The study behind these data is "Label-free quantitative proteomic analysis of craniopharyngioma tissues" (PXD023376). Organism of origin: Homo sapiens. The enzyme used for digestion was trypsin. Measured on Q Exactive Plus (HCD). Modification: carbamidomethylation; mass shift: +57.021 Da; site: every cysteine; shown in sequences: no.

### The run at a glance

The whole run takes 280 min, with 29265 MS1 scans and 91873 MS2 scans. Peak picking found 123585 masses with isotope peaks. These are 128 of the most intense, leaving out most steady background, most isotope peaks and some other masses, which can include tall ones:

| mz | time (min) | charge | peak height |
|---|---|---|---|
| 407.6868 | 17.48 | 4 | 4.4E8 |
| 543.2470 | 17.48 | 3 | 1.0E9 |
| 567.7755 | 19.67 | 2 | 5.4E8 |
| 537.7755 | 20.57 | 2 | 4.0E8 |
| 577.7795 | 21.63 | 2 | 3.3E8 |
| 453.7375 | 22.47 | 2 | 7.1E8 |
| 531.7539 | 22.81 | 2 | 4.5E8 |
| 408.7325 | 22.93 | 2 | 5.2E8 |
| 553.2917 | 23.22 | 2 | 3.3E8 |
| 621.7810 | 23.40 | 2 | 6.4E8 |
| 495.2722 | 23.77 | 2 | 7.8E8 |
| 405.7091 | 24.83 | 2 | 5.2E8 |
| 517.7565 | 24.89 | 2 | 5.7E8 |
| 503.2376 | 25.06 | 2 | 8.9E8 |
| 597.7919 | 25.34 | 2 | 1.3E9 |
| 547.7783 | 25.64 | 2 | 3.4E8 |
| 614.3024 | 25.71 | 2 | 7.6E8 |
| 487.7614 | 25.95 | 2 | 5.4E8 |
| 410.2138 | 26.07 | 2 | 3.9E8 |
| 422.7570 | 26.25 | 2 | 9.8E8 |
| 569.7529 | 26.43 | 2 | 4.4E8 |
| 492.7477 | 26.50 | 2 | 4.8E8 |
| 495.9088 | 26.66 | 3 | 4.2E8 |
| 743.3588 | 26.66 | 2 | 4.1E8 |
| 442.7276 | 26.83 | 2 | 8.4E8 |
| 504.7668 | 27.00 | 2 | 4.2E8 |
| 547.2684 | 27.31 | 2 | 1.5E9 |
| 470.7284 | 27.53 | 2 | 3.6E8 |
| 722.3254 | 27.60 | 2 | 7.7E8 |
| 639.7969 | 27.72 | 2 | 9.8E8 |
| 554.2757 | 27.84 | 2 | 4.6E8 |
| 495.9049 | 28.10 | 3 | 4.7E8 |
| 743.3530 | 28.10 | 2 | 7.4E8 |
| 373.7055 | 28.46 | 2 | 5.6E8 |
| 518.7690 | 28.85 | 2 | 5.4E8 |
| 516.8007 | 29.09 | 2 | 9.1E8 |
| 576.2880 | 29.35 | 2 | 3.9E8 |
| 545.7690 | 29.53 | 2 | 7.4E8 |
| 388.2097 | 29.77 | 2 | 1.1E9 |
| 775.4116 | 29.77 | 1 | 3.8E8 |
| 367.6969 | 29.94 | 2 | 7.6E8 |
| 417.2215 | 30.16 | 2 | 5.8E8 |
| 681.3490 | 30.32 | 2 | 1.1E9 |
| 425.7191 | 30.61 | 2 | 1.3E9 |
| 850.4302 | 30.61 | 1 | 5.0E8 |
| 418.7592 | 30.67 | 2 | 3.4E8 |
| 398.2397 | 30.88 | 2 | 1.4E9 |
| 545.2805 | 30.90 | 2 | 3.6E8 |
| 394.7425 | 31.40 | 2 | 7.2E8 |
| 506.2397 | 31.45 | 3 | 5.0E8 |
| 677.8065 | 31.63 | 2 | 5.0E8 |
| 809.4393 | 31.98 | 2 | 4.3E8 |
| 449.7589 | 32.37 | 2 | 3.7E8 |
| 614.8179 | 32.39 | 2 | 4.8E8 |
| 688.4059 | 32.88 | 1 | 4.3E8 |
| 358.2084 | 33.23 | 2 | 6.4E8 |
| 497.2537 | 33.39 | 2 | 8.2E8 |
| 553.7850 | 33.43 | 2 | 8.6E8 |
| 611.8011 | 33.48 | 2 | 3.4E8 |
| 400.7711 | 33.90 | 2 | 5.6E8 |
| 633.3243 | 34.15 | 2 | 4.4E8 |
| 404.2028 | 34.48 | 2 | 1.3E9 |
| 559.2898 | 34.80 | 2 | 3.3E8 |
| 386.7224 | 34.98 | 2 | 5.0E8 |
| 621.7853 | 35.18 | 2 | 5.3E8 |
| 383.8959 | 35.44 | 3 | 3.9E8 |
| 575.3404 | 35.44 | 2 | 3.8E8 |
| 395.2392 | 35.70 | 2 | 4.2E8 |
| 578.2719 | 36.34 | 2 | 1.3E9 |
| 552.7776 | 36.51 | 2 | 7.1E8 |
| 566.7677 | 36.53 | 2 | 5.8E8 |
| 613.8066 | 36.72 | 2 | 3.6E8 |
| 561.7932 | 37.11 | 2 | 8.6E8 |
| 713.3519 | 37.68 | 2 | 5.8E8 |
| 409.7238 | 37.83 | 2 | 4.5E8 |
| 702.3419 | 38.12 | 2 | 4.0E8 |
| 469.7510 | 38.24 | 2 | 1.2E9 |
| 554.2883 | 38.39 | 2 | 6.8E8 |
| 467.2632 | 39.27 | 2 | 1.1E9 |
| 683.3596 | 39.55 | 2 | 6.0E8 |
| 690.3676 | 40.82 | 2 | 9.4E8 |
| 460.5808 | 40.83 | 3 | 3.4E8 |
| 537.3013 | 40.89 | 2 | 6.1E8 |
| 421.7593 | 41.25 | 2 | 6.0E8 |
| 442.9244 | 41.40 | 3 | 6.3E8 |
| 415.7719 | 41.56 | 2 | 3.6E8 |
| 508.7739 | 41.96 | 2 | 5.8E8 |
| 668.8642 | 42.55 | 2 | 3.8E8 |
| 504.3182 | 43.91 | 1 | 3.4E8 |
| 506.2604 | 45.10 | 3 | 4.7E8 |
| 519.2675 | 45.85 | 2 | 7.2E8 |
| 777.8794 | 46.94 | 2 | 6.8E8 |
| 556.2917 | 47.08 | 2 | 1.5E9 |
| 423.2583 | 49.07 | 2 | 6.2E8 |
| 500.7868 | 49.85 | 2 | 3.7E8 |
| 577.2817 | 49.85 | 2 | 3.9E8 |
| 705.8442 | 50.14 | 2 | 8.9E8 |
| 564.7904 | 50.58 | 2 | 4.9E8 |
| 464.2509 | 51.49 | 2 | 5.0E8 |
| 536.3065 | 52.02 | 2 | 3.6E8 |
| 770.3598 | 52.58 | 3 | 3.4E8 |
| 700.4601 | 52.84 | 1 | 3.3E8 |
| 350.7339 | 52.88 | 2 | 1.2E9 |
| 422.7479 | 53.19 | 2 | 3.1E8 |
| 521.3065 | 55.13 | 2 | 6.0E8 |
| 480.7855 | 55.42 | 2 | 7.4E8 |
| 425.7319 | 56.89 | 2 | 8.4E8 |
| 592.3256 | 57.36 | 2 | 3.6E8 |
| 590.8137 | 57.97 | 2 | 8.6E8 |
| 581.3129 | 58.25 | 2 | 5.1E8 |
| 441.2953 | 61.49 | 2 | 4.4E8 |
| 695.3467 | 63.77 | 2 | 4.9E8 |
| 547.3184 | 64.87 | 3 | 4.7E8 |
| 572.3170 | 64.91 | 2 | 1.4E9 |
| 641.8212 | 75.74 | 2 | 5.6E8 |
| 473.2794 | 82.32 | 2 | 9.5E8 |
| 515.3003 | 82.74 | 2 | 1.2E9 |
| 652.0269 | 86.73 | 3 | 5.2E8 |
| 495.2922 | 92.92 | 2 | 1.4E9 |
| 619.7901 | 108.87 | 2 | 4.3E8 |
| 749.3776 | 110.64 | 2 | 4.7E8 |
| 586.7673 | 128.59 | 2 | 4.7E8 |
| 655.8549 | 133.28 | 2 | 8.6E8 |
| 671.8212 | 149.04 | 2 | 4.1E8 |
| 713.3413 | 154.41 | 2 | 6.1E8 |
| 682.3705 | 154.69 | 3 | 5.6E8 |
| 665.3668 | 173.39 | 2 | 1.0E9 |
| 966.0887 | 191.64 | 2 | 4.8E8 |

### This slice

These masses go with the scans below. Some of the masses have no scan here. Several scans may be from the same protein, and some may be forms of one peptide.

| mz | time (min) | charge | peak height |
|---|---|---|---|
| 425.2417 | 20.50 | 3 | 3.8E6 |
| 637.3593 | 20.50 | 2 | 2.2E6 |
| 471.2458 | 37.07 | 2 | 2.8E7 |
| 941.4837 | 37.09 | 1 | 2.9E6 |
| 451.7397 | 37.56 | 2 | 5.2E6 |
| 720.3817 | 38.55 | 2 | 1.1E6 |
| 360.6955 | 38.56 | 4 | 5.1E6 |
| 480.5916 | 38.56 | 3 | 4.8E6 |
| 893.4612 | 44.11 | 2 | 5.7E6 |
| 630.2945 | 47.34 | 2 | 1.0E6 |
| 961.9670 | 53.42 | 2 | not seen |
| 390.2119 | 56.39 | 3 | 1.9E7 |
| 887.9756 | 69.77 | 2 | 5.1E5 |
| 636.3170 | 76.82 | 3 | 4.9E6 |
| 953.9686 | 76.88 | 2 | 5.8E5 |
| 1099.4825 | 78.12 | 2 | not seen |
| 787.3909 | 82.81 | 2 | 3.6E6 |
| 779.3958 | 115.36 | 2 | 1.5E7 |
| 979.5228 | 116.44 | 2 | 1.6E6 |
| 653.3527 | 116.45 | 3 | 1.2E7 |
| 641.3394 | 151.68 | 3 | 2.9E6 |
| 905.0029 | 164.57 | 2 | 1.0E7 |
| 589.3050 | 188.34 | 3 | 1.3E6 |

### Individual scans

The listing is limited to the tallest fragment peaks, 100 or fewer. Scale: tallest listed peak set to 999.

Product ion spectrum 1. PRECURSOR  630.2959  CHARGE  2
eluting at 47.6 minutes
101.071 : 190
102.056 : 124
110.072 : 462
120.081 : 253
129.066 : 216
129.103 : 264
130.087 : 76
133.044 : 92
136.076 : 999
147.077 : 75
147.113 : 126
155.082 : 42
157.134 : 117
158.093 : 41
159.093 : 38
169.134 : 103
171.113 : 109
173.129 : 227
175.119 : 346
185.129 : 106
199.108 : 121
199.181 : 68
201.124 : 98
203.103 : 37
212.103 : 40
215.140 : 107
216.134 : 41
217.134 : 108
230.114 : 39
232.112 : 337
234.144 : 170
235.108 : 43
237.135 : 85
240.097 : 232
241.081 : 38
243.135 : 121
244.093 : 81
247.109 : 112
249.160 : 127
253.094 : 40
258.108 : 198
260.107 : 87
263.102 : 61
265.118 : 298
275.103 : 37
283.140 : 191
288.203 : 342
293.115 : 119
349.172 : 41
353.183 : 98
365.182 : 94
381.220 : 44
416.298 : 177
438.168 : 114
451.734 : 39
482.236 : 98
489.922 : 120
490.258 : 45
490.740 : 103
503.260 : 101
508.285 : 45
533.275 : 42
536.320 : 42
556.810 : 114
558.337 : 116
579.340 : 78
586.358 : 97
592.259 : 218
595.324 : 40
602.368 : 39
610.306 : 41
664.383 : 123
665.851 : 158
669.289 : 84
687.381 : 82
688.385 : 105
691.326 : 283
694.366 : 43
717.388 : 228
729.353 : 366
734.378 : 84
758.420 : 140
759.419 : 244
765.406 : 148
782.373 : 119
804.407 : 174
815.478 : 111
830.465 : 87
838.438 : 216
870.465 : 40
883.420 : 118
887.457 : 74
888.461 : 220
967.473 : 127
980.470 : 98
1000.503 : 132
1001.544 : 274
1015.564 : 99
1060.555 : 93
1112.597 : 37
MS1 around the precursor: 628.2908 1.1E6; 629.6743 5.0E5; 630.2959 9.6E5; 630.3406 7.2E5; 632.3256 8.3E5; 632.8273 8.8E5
Fragment ions:
- y1 +K, 147.113
- y2 +S, 234.144
- y3 +D, 349.172
- y5 +NE, 592.259
- y6 +V, 691.326
- y7 +L, 804.407
- y8 +Y, 967.473
- b2 +EY, 293.115
- b6, 782.373
- y1-H2O, 129.103
- y1-NH3, 130.087
- y2-H2O, 216.134
- b2-H2O, 275.103
- b3-H2O, 438.168
- a1, 102.056
- a2, 265.118
- imm. Y, 136.076
What it could be:
* EYYLVNEDSK	99%
From: FRAS1-related extracellular matrix protein 2 (FREM2, Q5SZK8)

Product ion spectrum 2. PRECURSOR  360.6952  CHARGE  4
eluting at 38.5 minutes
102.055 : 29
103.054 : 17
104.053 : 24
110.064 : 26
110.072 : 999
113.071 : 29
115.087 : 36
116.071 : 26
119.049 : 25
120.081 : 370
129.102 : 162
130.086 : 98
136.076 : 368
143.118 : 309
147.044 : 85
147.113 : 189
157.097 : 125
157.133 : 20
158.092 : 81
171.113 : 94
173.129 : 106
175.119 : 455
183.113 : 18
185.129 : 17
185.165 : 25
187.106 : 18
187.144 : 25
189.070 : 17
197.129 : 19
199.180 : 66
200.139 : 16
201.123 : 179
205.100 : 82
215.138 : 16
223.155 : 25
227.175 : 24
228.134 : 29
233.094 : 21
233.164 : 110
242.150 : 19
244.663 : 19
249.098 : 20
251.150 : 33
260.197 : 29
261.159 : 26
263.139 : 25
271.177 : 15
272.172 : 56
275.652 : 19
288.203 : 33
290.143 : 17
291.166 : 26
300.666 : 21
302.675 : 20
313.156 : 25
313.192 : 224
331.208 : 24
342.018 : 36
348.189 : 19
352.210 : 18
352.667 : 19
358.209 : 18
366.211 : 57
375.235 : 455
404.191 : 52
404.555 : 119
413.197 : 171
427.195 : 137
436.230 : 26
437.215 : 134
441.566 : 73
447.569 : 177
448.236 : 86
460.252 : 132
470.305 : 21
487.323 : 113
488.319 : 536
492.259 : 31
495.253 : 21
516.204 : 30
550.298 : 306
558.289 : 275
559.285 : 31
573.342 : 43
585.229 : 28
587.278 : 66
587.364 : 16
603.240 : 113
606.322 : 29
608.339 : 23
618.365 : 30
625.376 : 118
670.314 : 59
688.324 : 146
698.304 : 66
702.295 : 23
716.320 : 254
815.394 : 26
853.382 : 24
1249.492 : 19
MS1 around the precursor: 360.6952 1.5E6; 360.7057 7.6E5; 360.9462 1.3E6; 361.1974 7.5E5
Fragment ions:
- y1 +R, 175.119
- y2 +L, 288.203
- y3 +S, 375.235
- y4 +I, 488.319
- y4++, 244.663
- y5 +H, 625.376
- y5++, 313.192
- y9+++, 366.211
- y10++ +D, 606.322
- y10+++, 404.555
- y11+++ +E, 447.569
- b7, 815.394
- y1-NH3, 158.092
- y2-NH3, 271.177
- y3-NH3, 358.209
- y4-H2O, 470.305
- a2, 201.123
- internal-EDRD, 516.204
- imm. E, 102.055
- imm. H, 110.072
What it could be:
* VEDRDSLHISLR	99%
From: FRAS1-related extracellular matrix protein 2 (FREM2, Q5SZK8)

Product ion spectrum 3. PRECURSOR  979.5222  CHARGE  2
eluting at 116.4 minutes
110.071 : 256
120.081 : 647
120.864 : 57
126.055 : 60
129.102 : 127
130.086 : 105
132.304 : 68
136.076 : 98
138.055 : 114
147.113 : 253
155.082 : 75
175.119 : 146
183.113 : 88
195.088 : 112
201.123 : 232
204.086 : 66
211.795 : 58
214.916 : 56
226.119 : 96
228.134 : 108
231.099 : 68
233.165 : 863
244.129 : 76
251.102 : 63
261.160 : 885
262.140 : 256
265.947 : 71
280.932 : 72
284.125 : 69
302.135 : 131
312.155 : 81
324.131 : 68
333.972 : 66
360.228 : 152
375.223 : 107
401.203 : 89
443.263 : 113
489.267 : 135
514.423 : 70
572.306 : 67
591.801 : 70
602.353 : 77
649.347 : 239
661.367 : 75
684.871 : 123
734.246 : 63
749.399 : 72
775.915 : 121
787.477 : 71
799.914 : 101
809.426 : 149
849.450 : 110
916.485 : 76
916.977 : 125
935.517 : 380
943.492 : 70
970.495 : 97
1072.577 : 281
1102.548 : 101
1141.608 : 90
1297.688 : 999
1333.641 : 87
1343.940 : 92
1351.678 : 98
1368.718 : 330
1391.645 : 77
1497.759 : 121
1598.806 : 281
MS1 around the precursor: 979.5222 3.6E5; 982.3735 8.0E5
Fragment ions:
- y1 +K, 147.113
- y2 +D, 262.140
- y3 +L, 375.223
- y4 +N, 489.267
- y5 +L, 602.353
- y8 +GYL, 935.517
- y9 +H, 1072.577
- y11 +PQ, 1297.688
- y11++, 649.347
- y12 +A, 1368.718
- y12++, 684.871
- y13 +E, 1497.759
- y13++, 749.399
- y14 +T, 1598.806
- y14++, 799.914
- y15++ +V, 849.450
- b2 +FI, 261.160
- b3 +V, 360.228
- b6 +TEA, 661.367
- y1-H2O, 129.102
- y1-NH3, 130.086
- y2-H2O, 244.129
- y12-NH3, 1351.678
- b4-H2O, 443.263
- b5-H2O, 572.306
- a2, 233.165
- internal-VT-H2O, 183.113
- internal-HG, 195.088
- internal-VT, 201.123
- internal-PQ, 226.119
- internal-LN, 228.134
- internal-TE, 231.099
- internal-TEA-H2O, 284.125
- internal-TEA, 302.135
- internal-VTEA, 401.203
- imm. H, 110.071
- imm. F, 120.081
- imm. Y, 136.076
What it could be:
* FIVTEAPQHGYLLNLDK	99%
From: FRAS1-related extracellular matrix protein 2 (FREM2, Q5SZK8)

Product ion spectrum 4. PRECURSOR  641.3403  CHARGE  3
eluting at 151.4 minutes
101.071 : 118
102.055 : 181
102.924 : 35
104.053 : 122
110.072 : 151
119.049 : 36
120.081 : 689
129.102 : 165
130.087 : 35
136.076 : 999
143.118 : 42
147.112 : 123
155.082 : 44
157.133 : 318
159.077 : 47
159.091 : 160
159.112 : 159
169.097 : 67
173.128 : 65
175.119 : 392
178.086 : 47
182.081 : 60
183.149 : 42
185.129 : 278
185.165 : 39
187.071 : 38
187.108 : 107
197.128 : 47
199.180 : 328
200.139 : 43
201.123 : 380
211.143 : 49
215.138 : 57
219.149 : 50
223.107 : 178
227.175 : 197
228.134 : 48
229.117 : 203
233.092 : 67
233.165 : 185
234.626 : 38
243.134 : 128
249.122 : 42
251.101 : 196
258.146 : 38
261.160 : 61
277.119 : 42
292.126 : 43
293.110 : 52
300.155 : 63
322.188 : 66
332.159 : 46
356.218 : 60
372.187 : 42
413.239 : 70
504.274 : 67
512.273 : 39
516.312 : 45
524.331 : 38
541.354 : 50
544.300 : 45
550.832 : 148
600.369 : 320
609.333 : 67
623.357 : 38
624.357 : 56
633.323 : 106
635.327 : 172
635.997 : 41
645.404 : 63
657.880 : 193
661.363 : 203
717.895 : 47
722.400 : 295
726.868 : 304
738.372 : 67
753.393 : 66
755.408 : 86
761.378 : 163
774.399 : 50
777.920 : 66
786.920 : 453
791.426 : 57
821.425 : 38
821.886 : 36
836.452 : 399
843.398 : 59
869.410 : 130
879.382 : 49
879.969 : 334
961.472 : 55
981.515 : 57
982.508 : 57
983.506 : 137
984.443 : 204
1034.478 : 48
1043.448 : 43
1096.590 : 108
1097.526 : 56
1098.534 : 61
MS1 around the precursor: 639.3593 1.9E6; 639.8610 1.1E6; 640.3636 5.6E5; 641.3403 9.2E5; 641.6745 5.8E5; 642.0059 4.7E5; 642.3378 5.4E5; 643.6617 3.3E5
Fragment ions:
- y1 +R, 175.119
- y4 +PIR, 541.354
- y9++, 550.832
- y10++ +V, 600.369
- y11++ +D, 657.880
- y12++ +E, 722.400
- y13++ +E, 786.920
- y14++ +V, 836.452
- y15++ +S, 879.969
- b2 +YS, 251.101
- b8, 879.382
- y4-NH3, 524.331
- y13-H2O++, 777.920
- b2-H2O, 233.092
- b3-H2O, 332.159
- a2, 223.107
- precursor-H2O+++, 635.327
- internal-GE-CO, 159.077
- internal-SV-CO, 159.112
- internal-SV-H2O, 169.097
- internal-IP-CO, 183.149
- internal-GE, 187.071
- internal-SV, 187.108
- internal-VE-CO, 201.123
- internal-IP, 211.143
- internal-EL-CO, 215.138
- internal-VE, 229.117
- internal-LF-CO, 233.165
- internal-EL, 243.134
- internal-LF, 261.160
- internal-GEL, 300.155
- imm. E, 102.055
- imm. F, 120.081
- imm. Y, 136.076
What it could be:
* YSVEEDVGELFIPIRR	99%
From: FRAS1-related extracellular matrix protein 2 (FREM2, Q5SZK8)

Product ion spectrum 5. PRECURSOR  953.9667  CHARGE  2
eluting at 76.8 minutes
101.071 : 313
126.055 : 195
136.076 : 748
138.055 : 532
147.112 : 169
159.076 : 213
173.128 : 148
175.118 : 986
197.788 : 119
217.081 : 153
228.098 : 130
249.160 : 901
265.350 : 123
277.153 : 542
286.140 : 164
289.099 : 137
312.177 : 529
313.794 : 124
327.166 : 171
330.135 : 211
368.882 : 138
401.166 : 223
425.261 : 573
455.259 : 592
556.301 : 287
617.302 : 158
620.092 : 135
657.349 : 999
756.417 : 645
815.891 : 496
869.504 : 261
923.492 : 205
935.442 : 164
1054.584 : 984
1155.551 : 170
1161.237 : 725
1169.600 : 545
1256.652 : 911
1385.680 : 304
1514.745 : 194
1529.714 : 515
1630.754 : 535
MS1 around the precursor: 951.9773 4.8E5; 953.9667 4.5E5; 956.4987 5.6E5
Fragment ions:
- y1 +R, 175.118
- y2 +H, 312.177
- y3 +I, 425.261
- y4 +M, 556.301
- y5 +T, 657.349
- y6 +V, 756.417
- y7 +I, 869.504
- y9 +GQ, 1054.584
- y10 +D, 1169.600
- y11 +S, 1256.652
- y12 +E, 1385.680
- y14 +GS, 1529.714
- y15 +T, 1630.754
- y15++, 815.891
- b2 +IY, 277.153
- a2, 249.160
- internal-TG, 159.076
- internal-SE, 217.081
- imm. Q, 101.071
- imm. Y, 136.076
What it could be:
* IYTGSESDGQIVTMIHR	99%
From: FRAS1-related extracellular matrix protein 2 (FREM2, Q5SZK8)

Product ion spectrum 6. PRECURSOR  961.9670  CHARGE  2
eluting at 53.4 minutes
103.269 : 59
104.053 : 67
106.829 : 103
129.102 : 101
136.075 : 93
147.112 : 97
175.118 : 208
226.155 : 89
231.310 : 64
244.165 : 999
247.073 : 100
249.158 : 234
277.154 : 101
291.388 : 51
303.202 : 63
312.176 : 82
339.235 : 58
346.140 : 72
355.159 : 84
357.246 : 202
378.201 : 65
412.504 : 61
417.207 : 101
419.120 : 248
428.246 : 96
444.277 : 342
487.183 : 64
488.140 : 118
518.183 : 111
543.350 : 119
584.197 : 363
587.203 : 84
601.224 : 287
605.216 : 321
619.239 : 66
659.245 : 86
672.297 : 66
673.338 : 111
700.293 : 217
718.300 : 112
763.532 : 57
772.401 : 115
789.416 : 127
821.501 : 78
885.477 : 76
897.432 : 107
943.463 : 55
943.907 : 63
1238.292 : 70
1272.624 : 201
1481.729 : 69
Against scan 5, the neutral mass is about 16.00 Da heavier. The peaks in common include that scan's b2, y1 and y2. Moved by the same mass: scan 5's y5 to 673.338, y6 to 772.401.
Fragment ions:
- y1 +R, 175.118
- y2 +H, 312.176
- y5 +TM[Oxidation]I, 673.338
- y6 +V, 772.401
- y7 +I, 885.477
- y11, 1272.624
- b2 +IY, 277.154
- b3 +T, 378.201
- y14-CH4SO, 1481.729
- b4-H2O, 417.207
- a2, 249.158
- imm. M, 104.053
- imm. Y, 136.075
What it could be:
* IYTGSESDGQIVTM[Oxidation]IHR	90%
From: FRAS1-related extracellular matrix protein 2 (FREM2, Q5SZK8)

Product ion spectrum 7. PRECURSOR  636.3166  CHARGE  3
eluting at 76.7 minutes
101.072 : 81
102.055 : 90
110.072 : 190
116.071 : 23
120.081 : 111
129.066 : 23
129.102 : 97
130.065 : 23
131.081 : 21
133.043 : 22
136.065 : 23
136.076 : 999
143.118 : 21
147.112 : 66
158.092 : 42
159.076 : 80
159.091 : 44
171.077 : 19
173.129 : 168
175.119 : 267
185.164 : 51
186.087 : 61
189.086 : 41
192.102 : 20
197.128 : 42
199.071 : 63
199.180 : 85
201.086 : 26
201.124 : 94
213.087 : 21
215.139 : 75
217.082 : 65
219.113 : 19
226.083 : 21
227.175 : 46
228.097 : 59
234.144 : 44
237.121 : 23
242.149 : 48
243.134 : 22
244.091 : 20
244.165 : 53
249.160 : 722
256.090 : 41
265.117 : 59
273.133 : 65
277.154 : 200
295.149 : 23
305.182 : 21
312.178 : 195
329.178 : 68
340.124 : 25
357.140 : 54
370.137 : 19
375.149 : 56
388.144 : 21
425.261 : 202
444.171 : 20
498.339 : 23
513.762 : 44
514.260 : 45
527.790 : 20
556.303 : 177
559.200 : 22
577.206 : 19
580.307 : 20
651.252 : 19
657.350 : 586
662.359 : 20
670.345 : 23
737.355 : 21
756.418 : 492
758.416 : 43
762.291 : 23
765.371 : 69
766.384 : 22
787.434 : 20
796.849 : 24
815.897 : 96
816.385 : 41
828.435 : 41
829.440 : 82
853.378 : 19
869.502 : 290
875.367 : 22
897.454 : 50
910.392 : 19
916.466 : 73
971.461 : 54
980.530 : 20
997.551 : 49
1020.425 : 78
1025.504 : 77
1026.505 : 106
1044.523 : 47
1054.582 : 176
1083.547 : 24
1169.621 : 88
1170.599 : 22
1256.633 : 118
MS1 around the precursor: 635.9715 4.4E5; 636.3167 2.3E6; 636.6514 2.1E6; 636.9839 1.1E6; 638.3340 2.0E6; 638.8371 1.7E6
Same neutral mass as scan 5, at another charge and at about the same time. The peaks in common include that scan's y3, y4, y5, y6, y7, y9, y11 and y15++.
Fragment ions:
- y1 +R, 175.119
- y2 +H, 312.178
- y3 +I, 425.261
- y4 +M, 556.303
- y5 +T, 657.350
- y5++, 329.178
- y6 +V, 756.418
- y7 +I, 869.502
- y8 +Q, 997.551
- y9 +G, 1054.582
- y9++, 527.790
- y11 +SD, 1256.633
- y14++ +GSE, 765.371
- y15++ +T, 815.897
- b2 +IY, 277.154
- y1-NH3, 158.092
- y2-NH3, 295.149
- y8-NH3, 980.530
- b10-H2O, 1020.425
- a2, 249.160
- internal-TG-CO, 131.081
- internal-TG, 159.076
- internal-VT-CO, 173.129
- internal-GQ, 186.087
- internal-SE-CO, 189.086
- internal-SE-H2O, 199.071
- internal-VT, 201.124
- internal-SE, 217.082
- internal-YT-CO, 237.121
- internal-QI, 242.149
- internal-YT, 265.117
- internal-TGSE, 375.149
- internal-SDGQ, 388.144
- imm. Q, 101.072
- imm. E, 102.055
- imm. H, 110.072
- imm. Y, 136.076
What it could be:
* IYTGSESDGQIVTMIHR	99%
From: FRAS1-related extracellular matrix protein 2 (FREM2, Q5SZK8)

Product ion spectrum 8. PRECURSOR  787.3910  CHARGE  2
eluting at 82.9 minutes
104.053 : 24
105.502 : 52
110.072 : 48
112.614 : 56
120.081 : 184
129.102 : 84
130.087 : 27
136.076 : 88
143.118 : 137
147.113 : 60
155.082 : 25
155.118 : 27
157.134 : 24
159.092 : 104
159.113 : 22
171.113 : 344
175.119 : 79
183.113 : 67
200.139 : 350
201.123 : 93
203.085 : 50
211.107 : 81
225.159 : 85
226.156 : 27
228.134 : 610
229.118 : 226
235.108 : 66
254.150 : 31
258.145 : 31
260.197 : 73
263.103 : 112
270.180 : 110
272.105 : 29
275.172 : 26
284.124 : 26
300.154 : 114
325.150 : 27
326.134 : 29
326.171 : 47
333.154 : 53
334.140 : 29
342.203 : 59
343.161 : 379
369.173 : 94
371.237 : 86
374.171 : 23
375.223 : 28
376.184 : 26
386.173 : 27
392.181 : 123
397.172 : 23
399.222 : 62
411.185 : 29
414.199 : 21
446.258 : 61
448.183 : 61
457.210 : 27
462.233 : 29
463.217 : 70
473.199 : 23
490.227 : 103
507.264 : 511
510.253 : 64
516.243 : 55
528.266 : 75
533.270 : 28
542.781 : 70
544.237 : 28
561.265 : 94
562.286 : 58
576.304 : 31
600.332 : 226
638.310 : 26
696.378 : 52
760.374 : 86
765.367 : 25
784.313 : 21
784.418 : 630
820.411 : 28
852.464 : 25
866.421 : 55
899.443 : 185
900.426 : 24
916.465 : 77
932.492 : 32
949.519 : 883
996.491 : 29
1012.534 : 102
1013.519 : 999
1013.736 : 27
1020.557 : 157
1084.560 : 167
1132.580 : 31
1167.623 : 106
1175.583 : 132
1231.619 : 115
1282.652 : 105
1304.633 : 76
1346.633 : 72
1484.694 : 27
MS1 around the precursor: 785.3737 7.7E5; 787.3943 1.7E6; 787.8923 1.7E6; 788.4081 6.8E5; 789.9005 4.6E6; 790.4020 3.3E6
Fragment ions:
- y1 +R, 175.119
- y3 +PV, 371.237
- y6 +NM[Oxidation]Q, 760.374
- y8 +GV, 916.465
- y9 +P, 1013.519
- y9++, 507.264
- y10 +A, 1084.560
- y10++, 542.781
- y11 +F, 1231.619
- y12 +D, 1346.633
- b2 +NL, 228.134
- b3 +D, 343.161
- b4 +F, 490.227
- b5 +A, 561.265
- y6-CH4SO, 696.378
- y8-CH4SO, 852.464
- y8-NH3, 899.443
- y9-CH4SO, 949.519
- y9-NH3, 996.491
- y10-CH4SO, 1020.557
- y11-CH4SO, 1167.623
- y12-CH4SO, 1282.652
- b2-NH3, 211.107
- b3-H2O, 325.150
- b3-NH3, 326.134
- b4-NH3, 473.199
- b5-NH3, 544.237
- a2, 200.139
- a4, 462.233
- a5, 533.270
- internal-PG, 155.082
- internal-LD-CO, 201.123
- internal-LD, 229.118
- internal-DF-CO, 235.108
- internal-PGV, 254.150
- internal-DF, 263.103
- internal-DFA, 334.140
- internal-LDF, 376.184
- imm. M, 104.053
- imm. F, 120.081
What it could be:
* NLDFAPGVNM[Oxidation]QPVR	99%
From: FRAS1-related extracellular matrix protein 2 (FREM2, Q5SZK8)
Probably co-isolated: VAVEYLDPSPEVQK [z=2] - y1 147.113, b2 171.113, b3 270.180, y2 275.172, b4 399.222, b5 562.286, y5 600.332, y7 784.418, y9 1012.534, y11 1304.633

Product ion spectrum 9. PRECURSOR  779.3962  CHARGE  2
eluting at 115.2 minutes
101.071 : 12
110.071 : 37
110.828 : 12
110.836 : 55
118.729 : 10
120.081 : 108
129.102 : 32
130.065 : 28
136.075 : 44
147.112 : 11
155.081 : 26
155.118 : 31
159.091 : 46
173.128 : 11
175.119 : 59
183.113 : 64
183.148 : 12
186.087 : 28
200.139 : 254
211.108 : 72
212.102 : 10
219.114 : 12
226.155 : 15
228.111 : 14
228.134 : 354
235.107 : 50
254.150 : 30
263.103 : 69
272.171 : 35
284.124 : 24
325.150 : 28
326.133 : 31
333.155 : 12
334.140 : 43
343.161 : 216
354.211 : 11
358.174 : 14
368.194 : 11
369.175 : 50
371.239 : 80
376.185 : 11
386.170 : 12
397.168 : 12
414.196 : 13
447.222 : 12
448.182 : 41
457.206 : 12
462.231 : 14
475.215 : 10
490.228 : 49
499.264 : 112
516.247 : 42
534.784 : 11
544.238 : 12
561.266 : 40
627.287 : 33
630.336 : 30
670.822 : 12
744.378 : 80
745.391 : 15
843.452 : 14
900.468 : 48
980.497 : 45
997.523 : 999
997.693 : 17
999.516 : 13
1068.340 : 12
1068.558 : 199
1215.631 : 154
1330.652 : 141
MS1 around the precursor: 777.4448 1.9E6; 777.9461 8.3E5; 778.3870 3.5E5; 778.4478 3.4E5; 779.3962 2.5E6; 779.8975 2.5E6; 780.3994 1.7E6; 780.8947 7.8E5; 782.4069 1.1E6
Relative to scan 8, this peptide measures about 15.99 Da lighter. Shared peaks include scan 8's b2, b3, b4, b5, y1 and y3. Moved by the same mass, divided by the ion's charge: scan 8's y6 to 744.378, y8 to 900.468, y9 to 997.523, y9++ to 499.264, y10 to 1068.558.
Fragment ions:
- y1 +R, 175.119
- y3 +PV, 371.239
- y5 +MQ, 630.336
- y6 +N, 744.378
- y7 +V, 843.452
- y8 +G, 900.468
- y9 +P, 997.523
- y9++, 499.264
- y10 +A, 1068.558
- y10++, 534.784
- y11 +F, 1215.631
- y12 +D, 1330.652
- b2 +NL, 228.134
- b3 +D, 343.161
- b4 +F, 490.228
- b5 +A, 561.266
- y3-NH3, 354.211
- y9-NH3, 980.497
- b2-NH3, 211.108
- b3-H2O, 325.150
- b3-NH3, 326.133
- b5-NH3, 544.238
- a2, 200.139
- a4, 462.231
- internal-PG, 155.081
- internal-FA, 219.114
- internal-DF-CO, 235.107
- internal-PGV, 254.150
- internal-DF, 263.103
- internal-DFA, 334.140
- internal-PGVN, 368.194
- internal-LDF, 376.185
- internal-LDFA, 447.222
- internal-PGVNMQ, 627.287
- imm. Q, 101.071
- imm. F, 120.081
What it could be:
* NLDFAPGVNMQPVR	99%
From: FRAS1-related extracellular matrix protein 2 (FREM2, Q5SZK8)

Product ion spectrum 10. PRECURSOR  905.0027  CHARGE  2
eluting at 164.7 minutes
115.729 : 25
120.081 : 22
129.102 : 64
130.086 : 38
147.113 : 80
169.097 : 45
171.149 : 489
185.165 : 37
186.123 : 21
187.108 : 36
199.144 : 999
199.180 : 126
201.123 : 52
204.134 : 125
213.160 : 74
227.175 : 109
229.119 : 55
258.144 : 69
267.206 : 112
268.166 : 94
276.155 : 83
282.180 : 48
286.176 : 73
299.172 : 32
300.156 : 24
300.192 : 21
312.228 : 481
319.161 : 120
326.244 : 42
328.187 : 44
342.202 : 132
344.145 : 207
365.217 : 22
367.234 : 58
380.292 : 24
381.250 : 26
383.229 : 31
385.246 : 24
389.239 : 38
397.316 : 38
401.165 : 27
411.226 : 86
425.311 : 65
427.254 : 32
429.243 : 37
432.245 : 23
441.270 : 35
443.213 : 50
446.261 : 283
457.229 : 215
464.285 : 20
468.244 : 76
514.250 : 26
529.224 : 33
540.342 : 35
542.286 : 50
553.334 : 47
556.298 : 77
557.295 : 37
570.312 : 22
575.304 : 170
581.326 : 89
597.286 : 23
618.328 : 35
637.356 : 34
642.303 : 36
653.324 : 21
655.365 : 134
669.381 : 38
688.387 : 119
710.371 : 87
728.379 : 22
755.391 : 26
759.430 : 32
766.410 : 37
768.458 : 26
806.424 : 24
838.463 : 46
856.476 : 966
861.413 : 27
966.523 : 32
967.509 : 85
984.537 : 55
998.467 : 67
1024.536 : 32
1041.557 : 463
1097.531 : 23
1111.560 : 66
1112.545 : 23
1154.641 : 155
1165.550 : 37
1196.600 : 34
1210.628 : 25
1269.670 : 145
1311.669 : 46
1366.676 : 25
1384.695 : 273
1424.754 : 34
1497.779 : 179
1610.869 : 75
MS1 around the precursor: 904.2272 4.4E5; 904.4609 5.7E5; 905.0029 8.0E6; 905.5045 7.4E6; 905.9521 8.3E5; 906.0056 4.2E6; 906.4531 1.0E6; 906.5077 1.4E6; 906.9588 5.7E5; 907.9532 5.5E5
Fragment ions:
- y1 +K, 147.113
- y2 +E, 276.155
- y3 +I, 389.239
- y4 +G, 446.261
- y5 +E, 575.304
- y6 +L, 688.387
- y7 +A, 759.430
- y8 +P, 856.476
- y9 +Q, 984.537
- y10 +G, 1041.557
- y11 +L, 1154.641
- y12 +D, 1269.670
- y13 +D, 1384.695
- y14 +L, 1497.779
- y15 +I, 1610.869
- b2 +VV, 199.144
- b3 +I, 312.228
- b4 +L, 425.311
- b5 +D, 540.342
- b6 +D, 655.365
- y1-H2O, 129.102
- y1-NH3, 130.086
- y2-H2O, 258.144
- y5-H2O, 557.295
- y8-H2O, 838.463
- y9-H2O, 966.523
- y9-NH3, 967.509
- y10-NH3, 1024.536
- y13-H2O, 1366.676
- b6-H2O, 637.356
- a2, 171.149
- a4, 397.316
- internal-PA, 169.097
- internal-VI-CO, 185.165
- internal-IL-CO, 199.180
- internal-LD-CO, 201.123
- internal-VI, 213.160
- internal-IL, 227.175
- internal-LD, 229.119
- internal-PAL, 282.180
- internal-LGQ, 299.172
- internal-LEG, 300.156
- internal-VIL, 326.244
- internal-ILD, 342.202
- internal-LDD, 344.145
- internal-DDLG, 401.165
- internal-PALE, 411.226
- internal-VILD, 441.270
- internal-ILDD, 457.229
- internal-PALEG, 468.244
- internal-PALEGI, 581.326
What it could be:
* VVILDDLGQPALEGIEK	99%
From: FRAS1-related extracellular matrix protein 2 (FREM2, Q5SZK8)

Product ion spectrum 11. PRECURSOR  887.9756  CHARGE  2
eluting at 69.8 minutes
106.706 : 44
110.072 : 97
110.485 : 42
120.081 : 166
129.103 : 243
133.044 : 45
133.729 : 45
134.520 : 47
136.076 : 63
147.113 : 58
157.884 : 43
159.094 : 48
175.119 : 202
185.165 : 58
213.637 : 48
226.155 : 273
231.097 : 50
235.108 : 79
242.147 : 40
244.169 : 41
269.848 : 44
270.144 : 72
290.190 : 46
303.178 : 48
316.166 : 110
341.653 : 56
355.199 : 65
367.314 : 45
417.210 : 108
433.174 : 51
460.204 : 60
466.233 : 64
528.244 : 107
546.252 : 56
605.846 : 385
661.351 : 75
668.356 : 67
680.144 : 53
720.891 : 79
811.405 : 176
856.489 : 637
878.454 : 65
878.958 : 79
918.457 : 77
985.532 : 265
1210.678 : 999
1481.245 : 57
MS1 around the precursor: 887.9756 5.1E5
Fragment ions:
- y1 +R, 175.119
- y8, 856.489
- y9 +E, 985.532
- y11 +PK, 1210.678
- y11++, 605.846
- y13++ +TE, 720.891
- b2 +FS, 235.108
- b8, 918.457
- b3-H2O, 316.166
- b4-H2O, 417.210
- b5-H2O, 546.252
- precursor-NH3++, 878.958
- internal-PK, 226.155
- internal-TE, 231.097
- internal-EPK, 355.199
- imm. F, 120.081
What it could be:
* FSVTEPKEPGESVVIR via the M+1 peak	90%
From: FRAS1-related extracellular matrix protein 2 (FREM2, Q5SZK8)

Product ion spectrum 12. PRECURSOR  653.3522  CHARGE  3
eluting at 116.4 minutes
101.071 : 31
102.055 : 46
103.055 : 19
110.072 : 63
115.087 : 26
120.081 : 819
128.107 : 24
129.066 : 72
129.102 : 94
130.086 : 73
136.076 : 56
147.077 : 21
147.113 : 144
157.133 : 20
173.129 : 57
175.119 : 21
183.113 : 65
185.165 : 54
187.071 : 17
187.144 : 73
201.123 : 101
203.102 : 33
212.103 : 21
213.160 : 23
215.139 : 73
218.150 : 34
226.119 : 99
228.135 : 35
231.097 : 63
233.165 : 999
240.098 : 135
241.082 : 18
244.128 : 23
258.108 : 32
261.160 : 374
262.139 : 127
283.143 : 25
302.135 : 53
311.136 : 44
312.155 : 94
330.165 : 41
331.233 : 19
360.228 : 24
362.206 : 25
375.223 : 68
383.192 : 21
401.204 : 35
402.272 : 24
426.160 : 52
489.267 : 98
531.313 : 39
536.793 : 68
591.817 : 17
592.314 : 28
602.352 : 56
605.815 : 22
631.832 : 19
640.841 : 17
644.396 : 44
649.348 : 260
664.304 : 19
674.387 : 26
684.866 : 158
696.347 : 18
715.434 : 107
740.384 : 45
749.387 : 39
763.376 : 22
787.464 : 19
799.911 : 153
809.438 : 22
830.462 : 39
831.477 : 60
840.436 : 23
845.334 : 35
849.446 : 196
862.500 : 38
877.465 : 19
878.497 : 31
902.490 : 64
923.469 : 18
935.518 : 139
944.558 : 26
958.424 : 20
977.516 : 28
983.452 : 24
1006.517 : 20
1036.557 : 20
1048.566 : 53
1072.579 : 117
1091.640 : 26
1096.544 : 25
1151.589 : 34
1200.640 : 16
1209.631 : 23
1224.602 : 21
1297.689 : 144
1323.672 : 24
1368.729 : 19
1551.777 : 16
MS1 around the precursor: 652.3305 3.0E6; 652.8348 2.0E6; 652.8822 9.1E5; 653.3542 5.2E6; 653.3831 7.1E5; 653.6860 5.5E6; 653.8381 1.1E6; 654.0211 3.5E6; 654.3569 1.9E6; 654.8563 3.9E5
Same neutral mass as scan 3, at another charge and at about the same time. Recurring here: scan 3's y9, y11, y11++, y12, y12++, y13++, y14++ and y15++.
Fragment ions:
- y1 +K, 147.113
- y2 +D, 262.139
- y3 +L, 375.223
- y4 +N, 489.267
- y5 +L, 602.352
- y6 +L, 715.434
- y7 +Y, 878.497
- y8 +G, 935.518
- y9 +H, 1072.579
- y9++, 536.793
- y10 +Q, 1200.640
- y11 +P, 1297.689
- y11++, 649.348
- y12 +A, 1368.729
- y12++, 684.866
- y13++ +E, 749.387
- y14++ +T, 799.911
- y15++ +V, 849.446
- b2 +FI, 261.160
- b3 +V, 360.228
- y1-H2O, 129.102
- y1-NH3, 130.086
- y2-H2O, 244.128
- y10-H2O++, 591.817
- y10-NH3++, 592.314
- y11-NH3++, 640.841
- b15-NH3++, 840.436
- a2, 233.165
- internal-VT-CO, 173.129
- internal-VT-H2O, 183.113
- internal-IV-CO, 185.165
- internal-VT, 201.123
- internal-TE-CO, 203.102
- internal-IV, 213.160
- internal-PQ, 226.119
- internal-LN, 228.135
- internal-TE, 231.097
- internal-TEA, 302.135
- internal-VTE-H2O, 312.155
- internal-VTE, 330.165
- internal-VTEA, 401.204
- internal-PQHGYL, 696.347
- imm. Q, 101.071
- imm. E, 102.055
- imm. H, 110.072
- imm. F, 120.081
- imm. Y, 136.076
What it could be:
* FIVTEAPQHGYLLNLDK	99%
From: FRAS1-related extracellular matrix protein 2 (FREM2, Q5SZK8)

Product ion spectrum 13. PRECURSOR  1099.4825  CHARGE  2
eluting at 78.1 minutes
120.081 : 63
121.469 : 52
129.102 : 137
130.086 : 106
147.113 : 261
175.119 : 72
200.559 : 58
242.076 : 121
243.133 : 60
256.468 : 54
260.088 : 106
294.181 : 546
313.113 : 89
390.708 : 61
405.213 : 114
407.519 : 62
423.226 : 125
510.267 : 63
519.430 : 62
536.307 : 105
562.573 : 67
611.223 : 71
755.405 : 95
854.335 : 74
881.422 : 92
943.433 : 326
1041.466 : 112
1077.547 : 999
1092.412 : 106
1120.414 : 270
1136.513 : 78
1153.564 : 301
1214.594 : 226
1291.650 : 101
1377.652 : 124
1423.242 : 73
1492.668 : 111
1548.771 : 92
Fragment ions:
- y1 +K, 147.113
- y2 +F, 294.181
- y3 +E, 423.226
- y4 +I, 536.307
- y7 +SEE, 881.422
- y9 +PV, 1077.547
- y10 +H, 1214.594
- y11 +Y, 1377.652
- y19++, 1041.466
- b3 +DGS, 260.088
- b11, 1120.414
- y1-H2O, 129.102
- y1-NH3, 130.086
- y3-H2O, 405.213
- b3-H2O, 242.076
- b4-H2O, 313.113
- internal-EI, 243.133
- imm. F, 120.081
What it could be:
* DGSATSGEDYHPVSEEIEFK via the M+1 peak	99%
From: FRAS1-related extracellular matrix protein 2 (FREM2, Q5SZK8)

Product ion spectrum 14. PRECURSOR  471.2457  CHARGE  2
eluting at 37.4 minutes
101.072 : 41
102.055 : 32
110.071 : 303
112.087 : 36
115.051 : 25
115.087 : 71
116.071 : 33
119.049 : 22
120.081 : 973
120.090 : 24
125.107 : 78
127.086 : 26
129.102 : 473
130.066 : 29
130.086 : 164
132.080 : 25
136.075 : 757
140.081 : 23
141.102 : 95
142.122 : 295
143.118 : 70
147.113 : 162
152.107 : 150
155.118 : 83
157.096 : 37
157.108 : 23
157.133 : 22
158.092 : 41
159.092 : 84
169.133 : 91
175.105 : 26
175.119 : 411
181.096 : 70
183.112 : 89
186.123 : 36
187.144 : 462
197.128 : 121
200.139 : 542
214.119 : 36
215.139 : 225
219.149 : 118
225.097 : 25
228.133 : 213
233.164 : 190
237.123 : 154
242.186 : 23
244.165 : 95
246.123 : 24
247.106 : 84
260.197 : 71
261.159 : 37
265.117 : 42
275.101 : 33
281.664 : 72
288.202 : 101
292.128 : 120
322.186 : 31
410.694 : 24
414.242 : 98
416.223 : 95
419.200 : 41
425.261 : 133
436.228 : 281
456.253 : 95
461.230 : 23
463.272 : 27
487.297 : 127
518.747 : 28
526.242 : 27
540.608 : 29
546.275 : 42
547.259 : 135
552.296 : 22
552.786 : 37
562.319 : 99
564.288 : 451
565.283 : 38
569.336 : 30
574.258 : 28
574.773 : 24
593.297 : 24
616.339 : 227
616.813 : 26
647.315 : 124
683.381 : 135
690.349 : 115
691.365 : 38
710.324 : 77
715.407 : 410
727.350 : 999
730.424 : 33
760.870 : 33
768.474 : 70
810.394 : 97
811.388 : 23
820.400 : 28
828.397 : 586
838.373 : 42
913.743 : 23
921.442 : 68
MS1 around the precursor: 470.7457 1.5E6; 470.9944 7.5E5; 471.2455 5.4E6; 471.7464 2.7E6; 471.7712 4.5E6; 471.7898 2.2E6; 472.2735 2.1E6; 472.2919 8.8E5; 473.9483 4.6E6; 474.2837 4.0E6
Fragment ions:
- y1 +R, 175.119
- y2 +F, 322.186
- y3 +N, 436.228
- y4 +Q, 564.288
- y5 +Y, 727.350
- y6 +T, 828.397
- b2 +LT, 215.139
- y1-H2O, 157.108
- y1-NH3, 158.092
- y3-NH3, 419.200
- y4-H2O, 546.275
- y4-NH3, 547.259
- y5-NH3, 710.324
- y6-H2O, 810.394
- b2-H2O, 197.128
- a2, 187.144
- internal-TY-CO, 237.123
- internal-TY-H2O, 247.106
- internal-TY, 265.117
- internal-YQ, 292.128
- imm. Q, 101.072
- imm. R-NH3, 112.087
- imm. F, 120.081
- imm. Y, 136.075
What it could be:
* LTYQNFR	99%
From: FRAS1-related extracellular matrix protein 2 (FREM2, Q5SZK8)
Probably co-isolated: IFVGGIKEDTEEHHLR [z=4] - b2 261.159, y2 288.202, y3 425.261, y4 562.319, y5 691.365, y6 820.400

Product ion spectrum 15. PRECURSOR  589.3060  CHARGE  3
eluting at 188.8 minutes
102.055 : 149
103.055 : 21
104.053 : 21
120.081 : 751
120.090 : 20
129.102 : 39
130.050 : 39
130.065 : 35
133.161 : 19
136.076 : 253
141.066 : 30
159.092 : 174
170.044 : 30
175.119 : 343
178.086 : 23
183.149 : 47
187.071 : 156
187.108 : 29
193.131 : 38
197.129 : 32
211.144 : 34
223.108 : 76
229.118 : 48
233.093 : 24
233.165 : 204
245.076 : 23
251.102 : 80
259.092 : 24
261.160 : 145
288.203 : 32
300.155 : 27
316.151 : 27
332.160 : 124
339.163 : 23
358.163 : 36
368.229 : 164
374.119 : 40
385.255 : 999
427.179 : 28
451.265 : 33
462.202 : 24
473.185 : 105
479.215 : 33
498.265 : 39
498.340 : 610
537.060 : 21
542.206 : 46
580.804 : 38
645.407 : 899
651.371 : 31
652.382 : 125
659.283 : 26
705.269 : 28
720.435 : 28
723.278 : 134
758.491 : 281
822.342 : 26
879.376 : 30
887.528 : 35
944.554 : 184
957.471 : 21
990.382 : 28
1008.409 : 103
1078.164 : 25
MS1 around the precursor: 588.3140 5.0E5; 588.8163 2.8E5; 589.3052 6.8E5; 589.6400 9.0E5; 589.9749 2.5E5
Relative to scan 4, the neutral mass is about 156.10 Da lighter. Recurring here: that scan's b2, b8 and y1. Moved by the same mass: that scan's y4 to 385.255 (y3 here).
Fragment ions:
- y1 +R, 175.119
- y2 +I, 288.203
- y3 +P, 385.255
- y3++, 193.131
- y4 +I, 498.340
- y5 +F, 645.407
- y6 +L, 758.491
- y7 +E, 887.528
- y8 +G, 944.554
- b2 +YS, 251.102
- b4 +VE, 479.215
- b6 +ED, 723.278
- b7 +V, 822.342
- b8 +G, 879.376
- b9 +E, 1008.409
- y3-NH3, 368.229
- b2-H2O, 233.093
- b3-H2O, 332.160
- b6-H2O, 705.269
- a2, 223.108
- internal-IP-CO, 183.149
- internal-GE, 187.071
- internal-SV, 187.108
- internal-IP, 211.144
- internal-VE, 229.118
- internal-LF-CO, 233.165
- internal-ED, 245.076
- internal-EE, 259.092
- internal-LF, 261.160
- internal-GEL, 300.155
- internal-SVE, 316.151
- internal-VEE, 358.163
- internal-EED, 374.119
- internal-VEED, 473.185
- imm. E, 102.055
- imm. F, 120.081
- imm. Y, 136.076
What it could be:
* YSVEEDVGELFIPIR	99%
From: FRAS1-related extracellular matrix protein 2 (FREM2, Q5SZK8)

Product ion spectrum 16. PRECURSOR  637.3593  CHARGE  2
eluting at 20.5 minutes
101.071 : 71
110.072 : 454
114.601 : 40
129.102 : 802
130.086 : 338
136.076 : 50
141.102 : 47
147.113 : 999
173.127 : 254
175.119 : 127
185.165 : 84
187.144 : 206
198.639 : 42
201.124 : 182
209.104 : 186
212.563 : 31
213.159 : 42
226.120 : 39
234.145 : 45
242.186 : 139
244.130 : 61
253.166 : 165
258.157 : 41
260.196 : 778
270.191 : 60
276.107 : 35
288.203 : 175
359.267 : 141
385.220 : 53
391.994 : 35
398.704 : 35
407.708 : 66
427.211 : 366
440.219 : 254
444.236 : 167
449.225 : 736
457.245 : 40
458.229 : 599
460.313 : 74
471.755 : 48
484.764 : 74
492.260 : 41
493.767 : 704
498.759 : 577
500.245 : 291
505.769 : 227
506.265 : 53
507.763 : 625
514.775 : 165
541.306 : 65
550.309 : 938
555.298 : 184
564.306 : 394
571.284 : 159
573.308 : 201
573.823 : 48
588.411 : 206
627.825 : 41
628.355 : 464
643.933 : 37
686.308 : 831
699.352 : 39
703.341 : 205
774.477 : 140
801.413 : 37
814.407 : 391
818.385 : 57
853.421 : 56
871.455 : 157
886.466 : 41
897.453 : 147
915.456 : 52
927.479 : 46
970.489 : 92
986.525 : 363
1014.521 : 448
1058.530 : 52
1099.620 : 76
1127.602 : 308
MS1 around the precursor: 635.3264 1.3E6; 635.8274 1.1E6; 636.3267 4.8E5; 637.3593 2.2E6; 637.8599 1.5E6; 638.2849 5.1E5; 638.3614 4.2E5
Fragment ions:
- y1 +K, 147.113
- y2 +I, 260.196
- y3 +V, 359.267
- y4 +T, 460.313
- y5 +K, 588.411
- y7 +AD, 774.477
- b2 +IR, 270.191
- b3 +D, 385.220
- b4 +D, 500.245
- b5 +A, 571.284
- b6 +D, 686.308
- b7 +K, 814.407
- b7++, 407.708
- b8 +T, 915.456
- b8++, 458.229
- b9 +V, 1014.521
- b9++, 507.763
- b10 +I, 1127.602
- b10++, 564.306
- y1-H2O, 129.102
- y1-NH3, 130.086
- y2-H2O, 242.186
- y9-H2O, 986.525
- y9-H2O++, 493.767
- b2-NH3, 253.166
- b7-H2O++, 398.704
- b8-H2O, 897.453
- b8-H2O++, 449.225
- b9-H2O++, 498.759
- b10-H2O++, 555.298
- precursor-H2O++, 628.355
- internal-TV-CO, 173.127
- internal-VI-CO, 185.165
- internal-TV, 201.124
- internal-VI, 213.159
- internal-DK, 244.130
What it could be:
* IRDDADKTVIK	99%
From: FRAS1-related extracellular matrix protein 2 (FREM2, Q5SZK8)

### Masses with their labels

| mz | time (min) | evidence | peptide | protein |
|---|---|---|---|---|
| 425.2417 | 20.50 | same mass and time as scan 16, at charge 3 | IRDDADKTVIK | FREM2 |
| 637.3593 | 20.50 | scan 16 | IRDDADKTVIK | FREM2 |
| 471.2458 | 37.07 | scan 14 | LTYQNFR | FREM2 |
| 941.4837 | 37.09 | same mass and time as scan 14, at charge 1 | LTYQNFR | FREM2 |
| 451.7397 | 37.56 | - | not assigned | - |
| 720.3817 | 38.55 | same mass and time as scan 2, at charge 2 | VEDRDSLHISLR | FREM2 |
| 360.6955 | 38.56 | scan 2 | VEDRDSLHISLR | FREM2 |
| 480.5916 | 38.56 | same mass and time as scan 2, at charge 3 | VEDRDSLHISLR | FREM2 |
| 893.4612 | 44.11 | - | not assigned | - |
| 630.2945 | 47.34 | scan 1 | EYYLVNEDSK | FREM2 |
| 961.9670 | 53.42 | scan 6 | IYTGSESDGQIVTM[Oxidation]IHR | FREM2 |
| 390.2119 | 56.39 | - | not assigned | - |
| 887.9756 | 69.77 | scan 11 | FSVTEPKEPGESVVIR via the M+1 peak | FREM2 |
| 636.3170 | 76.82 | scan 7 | IYTGSESDGQIVTMIHR | FREM2 |
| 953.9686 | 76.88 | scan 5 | IYTGSESDGQIVTMIHR | FREM2 |
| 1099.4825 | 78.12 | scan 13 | DGSATSGEDYHPVSEEIEFK via the M+1 peak | FREM2 |
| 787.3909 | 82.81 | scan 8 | NLDFAPGVNM[Oxidation]QPVR | FREM2 |
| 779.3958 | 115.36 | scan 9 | NLDFAPGVNMQPVR | FREM2 |
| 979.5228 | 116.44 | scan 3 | FIVTEAPQHGYLLNLDK | FREM2 |
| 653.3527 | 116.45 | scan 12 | FIVTEAPQHGYLLNLDK | FREM2 |
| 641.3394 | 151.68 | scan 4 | YSVEEDVGELFIPIRR | FREM2 |
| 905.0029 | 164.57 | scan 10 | VVILDDLGQPALEGIEK | FREM2 |
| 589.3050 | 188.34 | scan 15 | YSVEEDVGELFIPIR | FREM2 |

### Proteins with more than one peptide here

- Scans 1, 2, 3, 4, 5, 6, 7, 8, 9, 10, 11, 12, 13, 14, 15 and 16: 12 peptides of FRAS1-related extracellular matrix protein 2 (FREM2, Q5SZK8). These scans cover residues 1686-1714, 1759-1765, 1776-1785, 1891-1906, 2067-2097, 2136-2152, 2242-2252, 2258-2273 and 2294-2313 of its 3169 residues.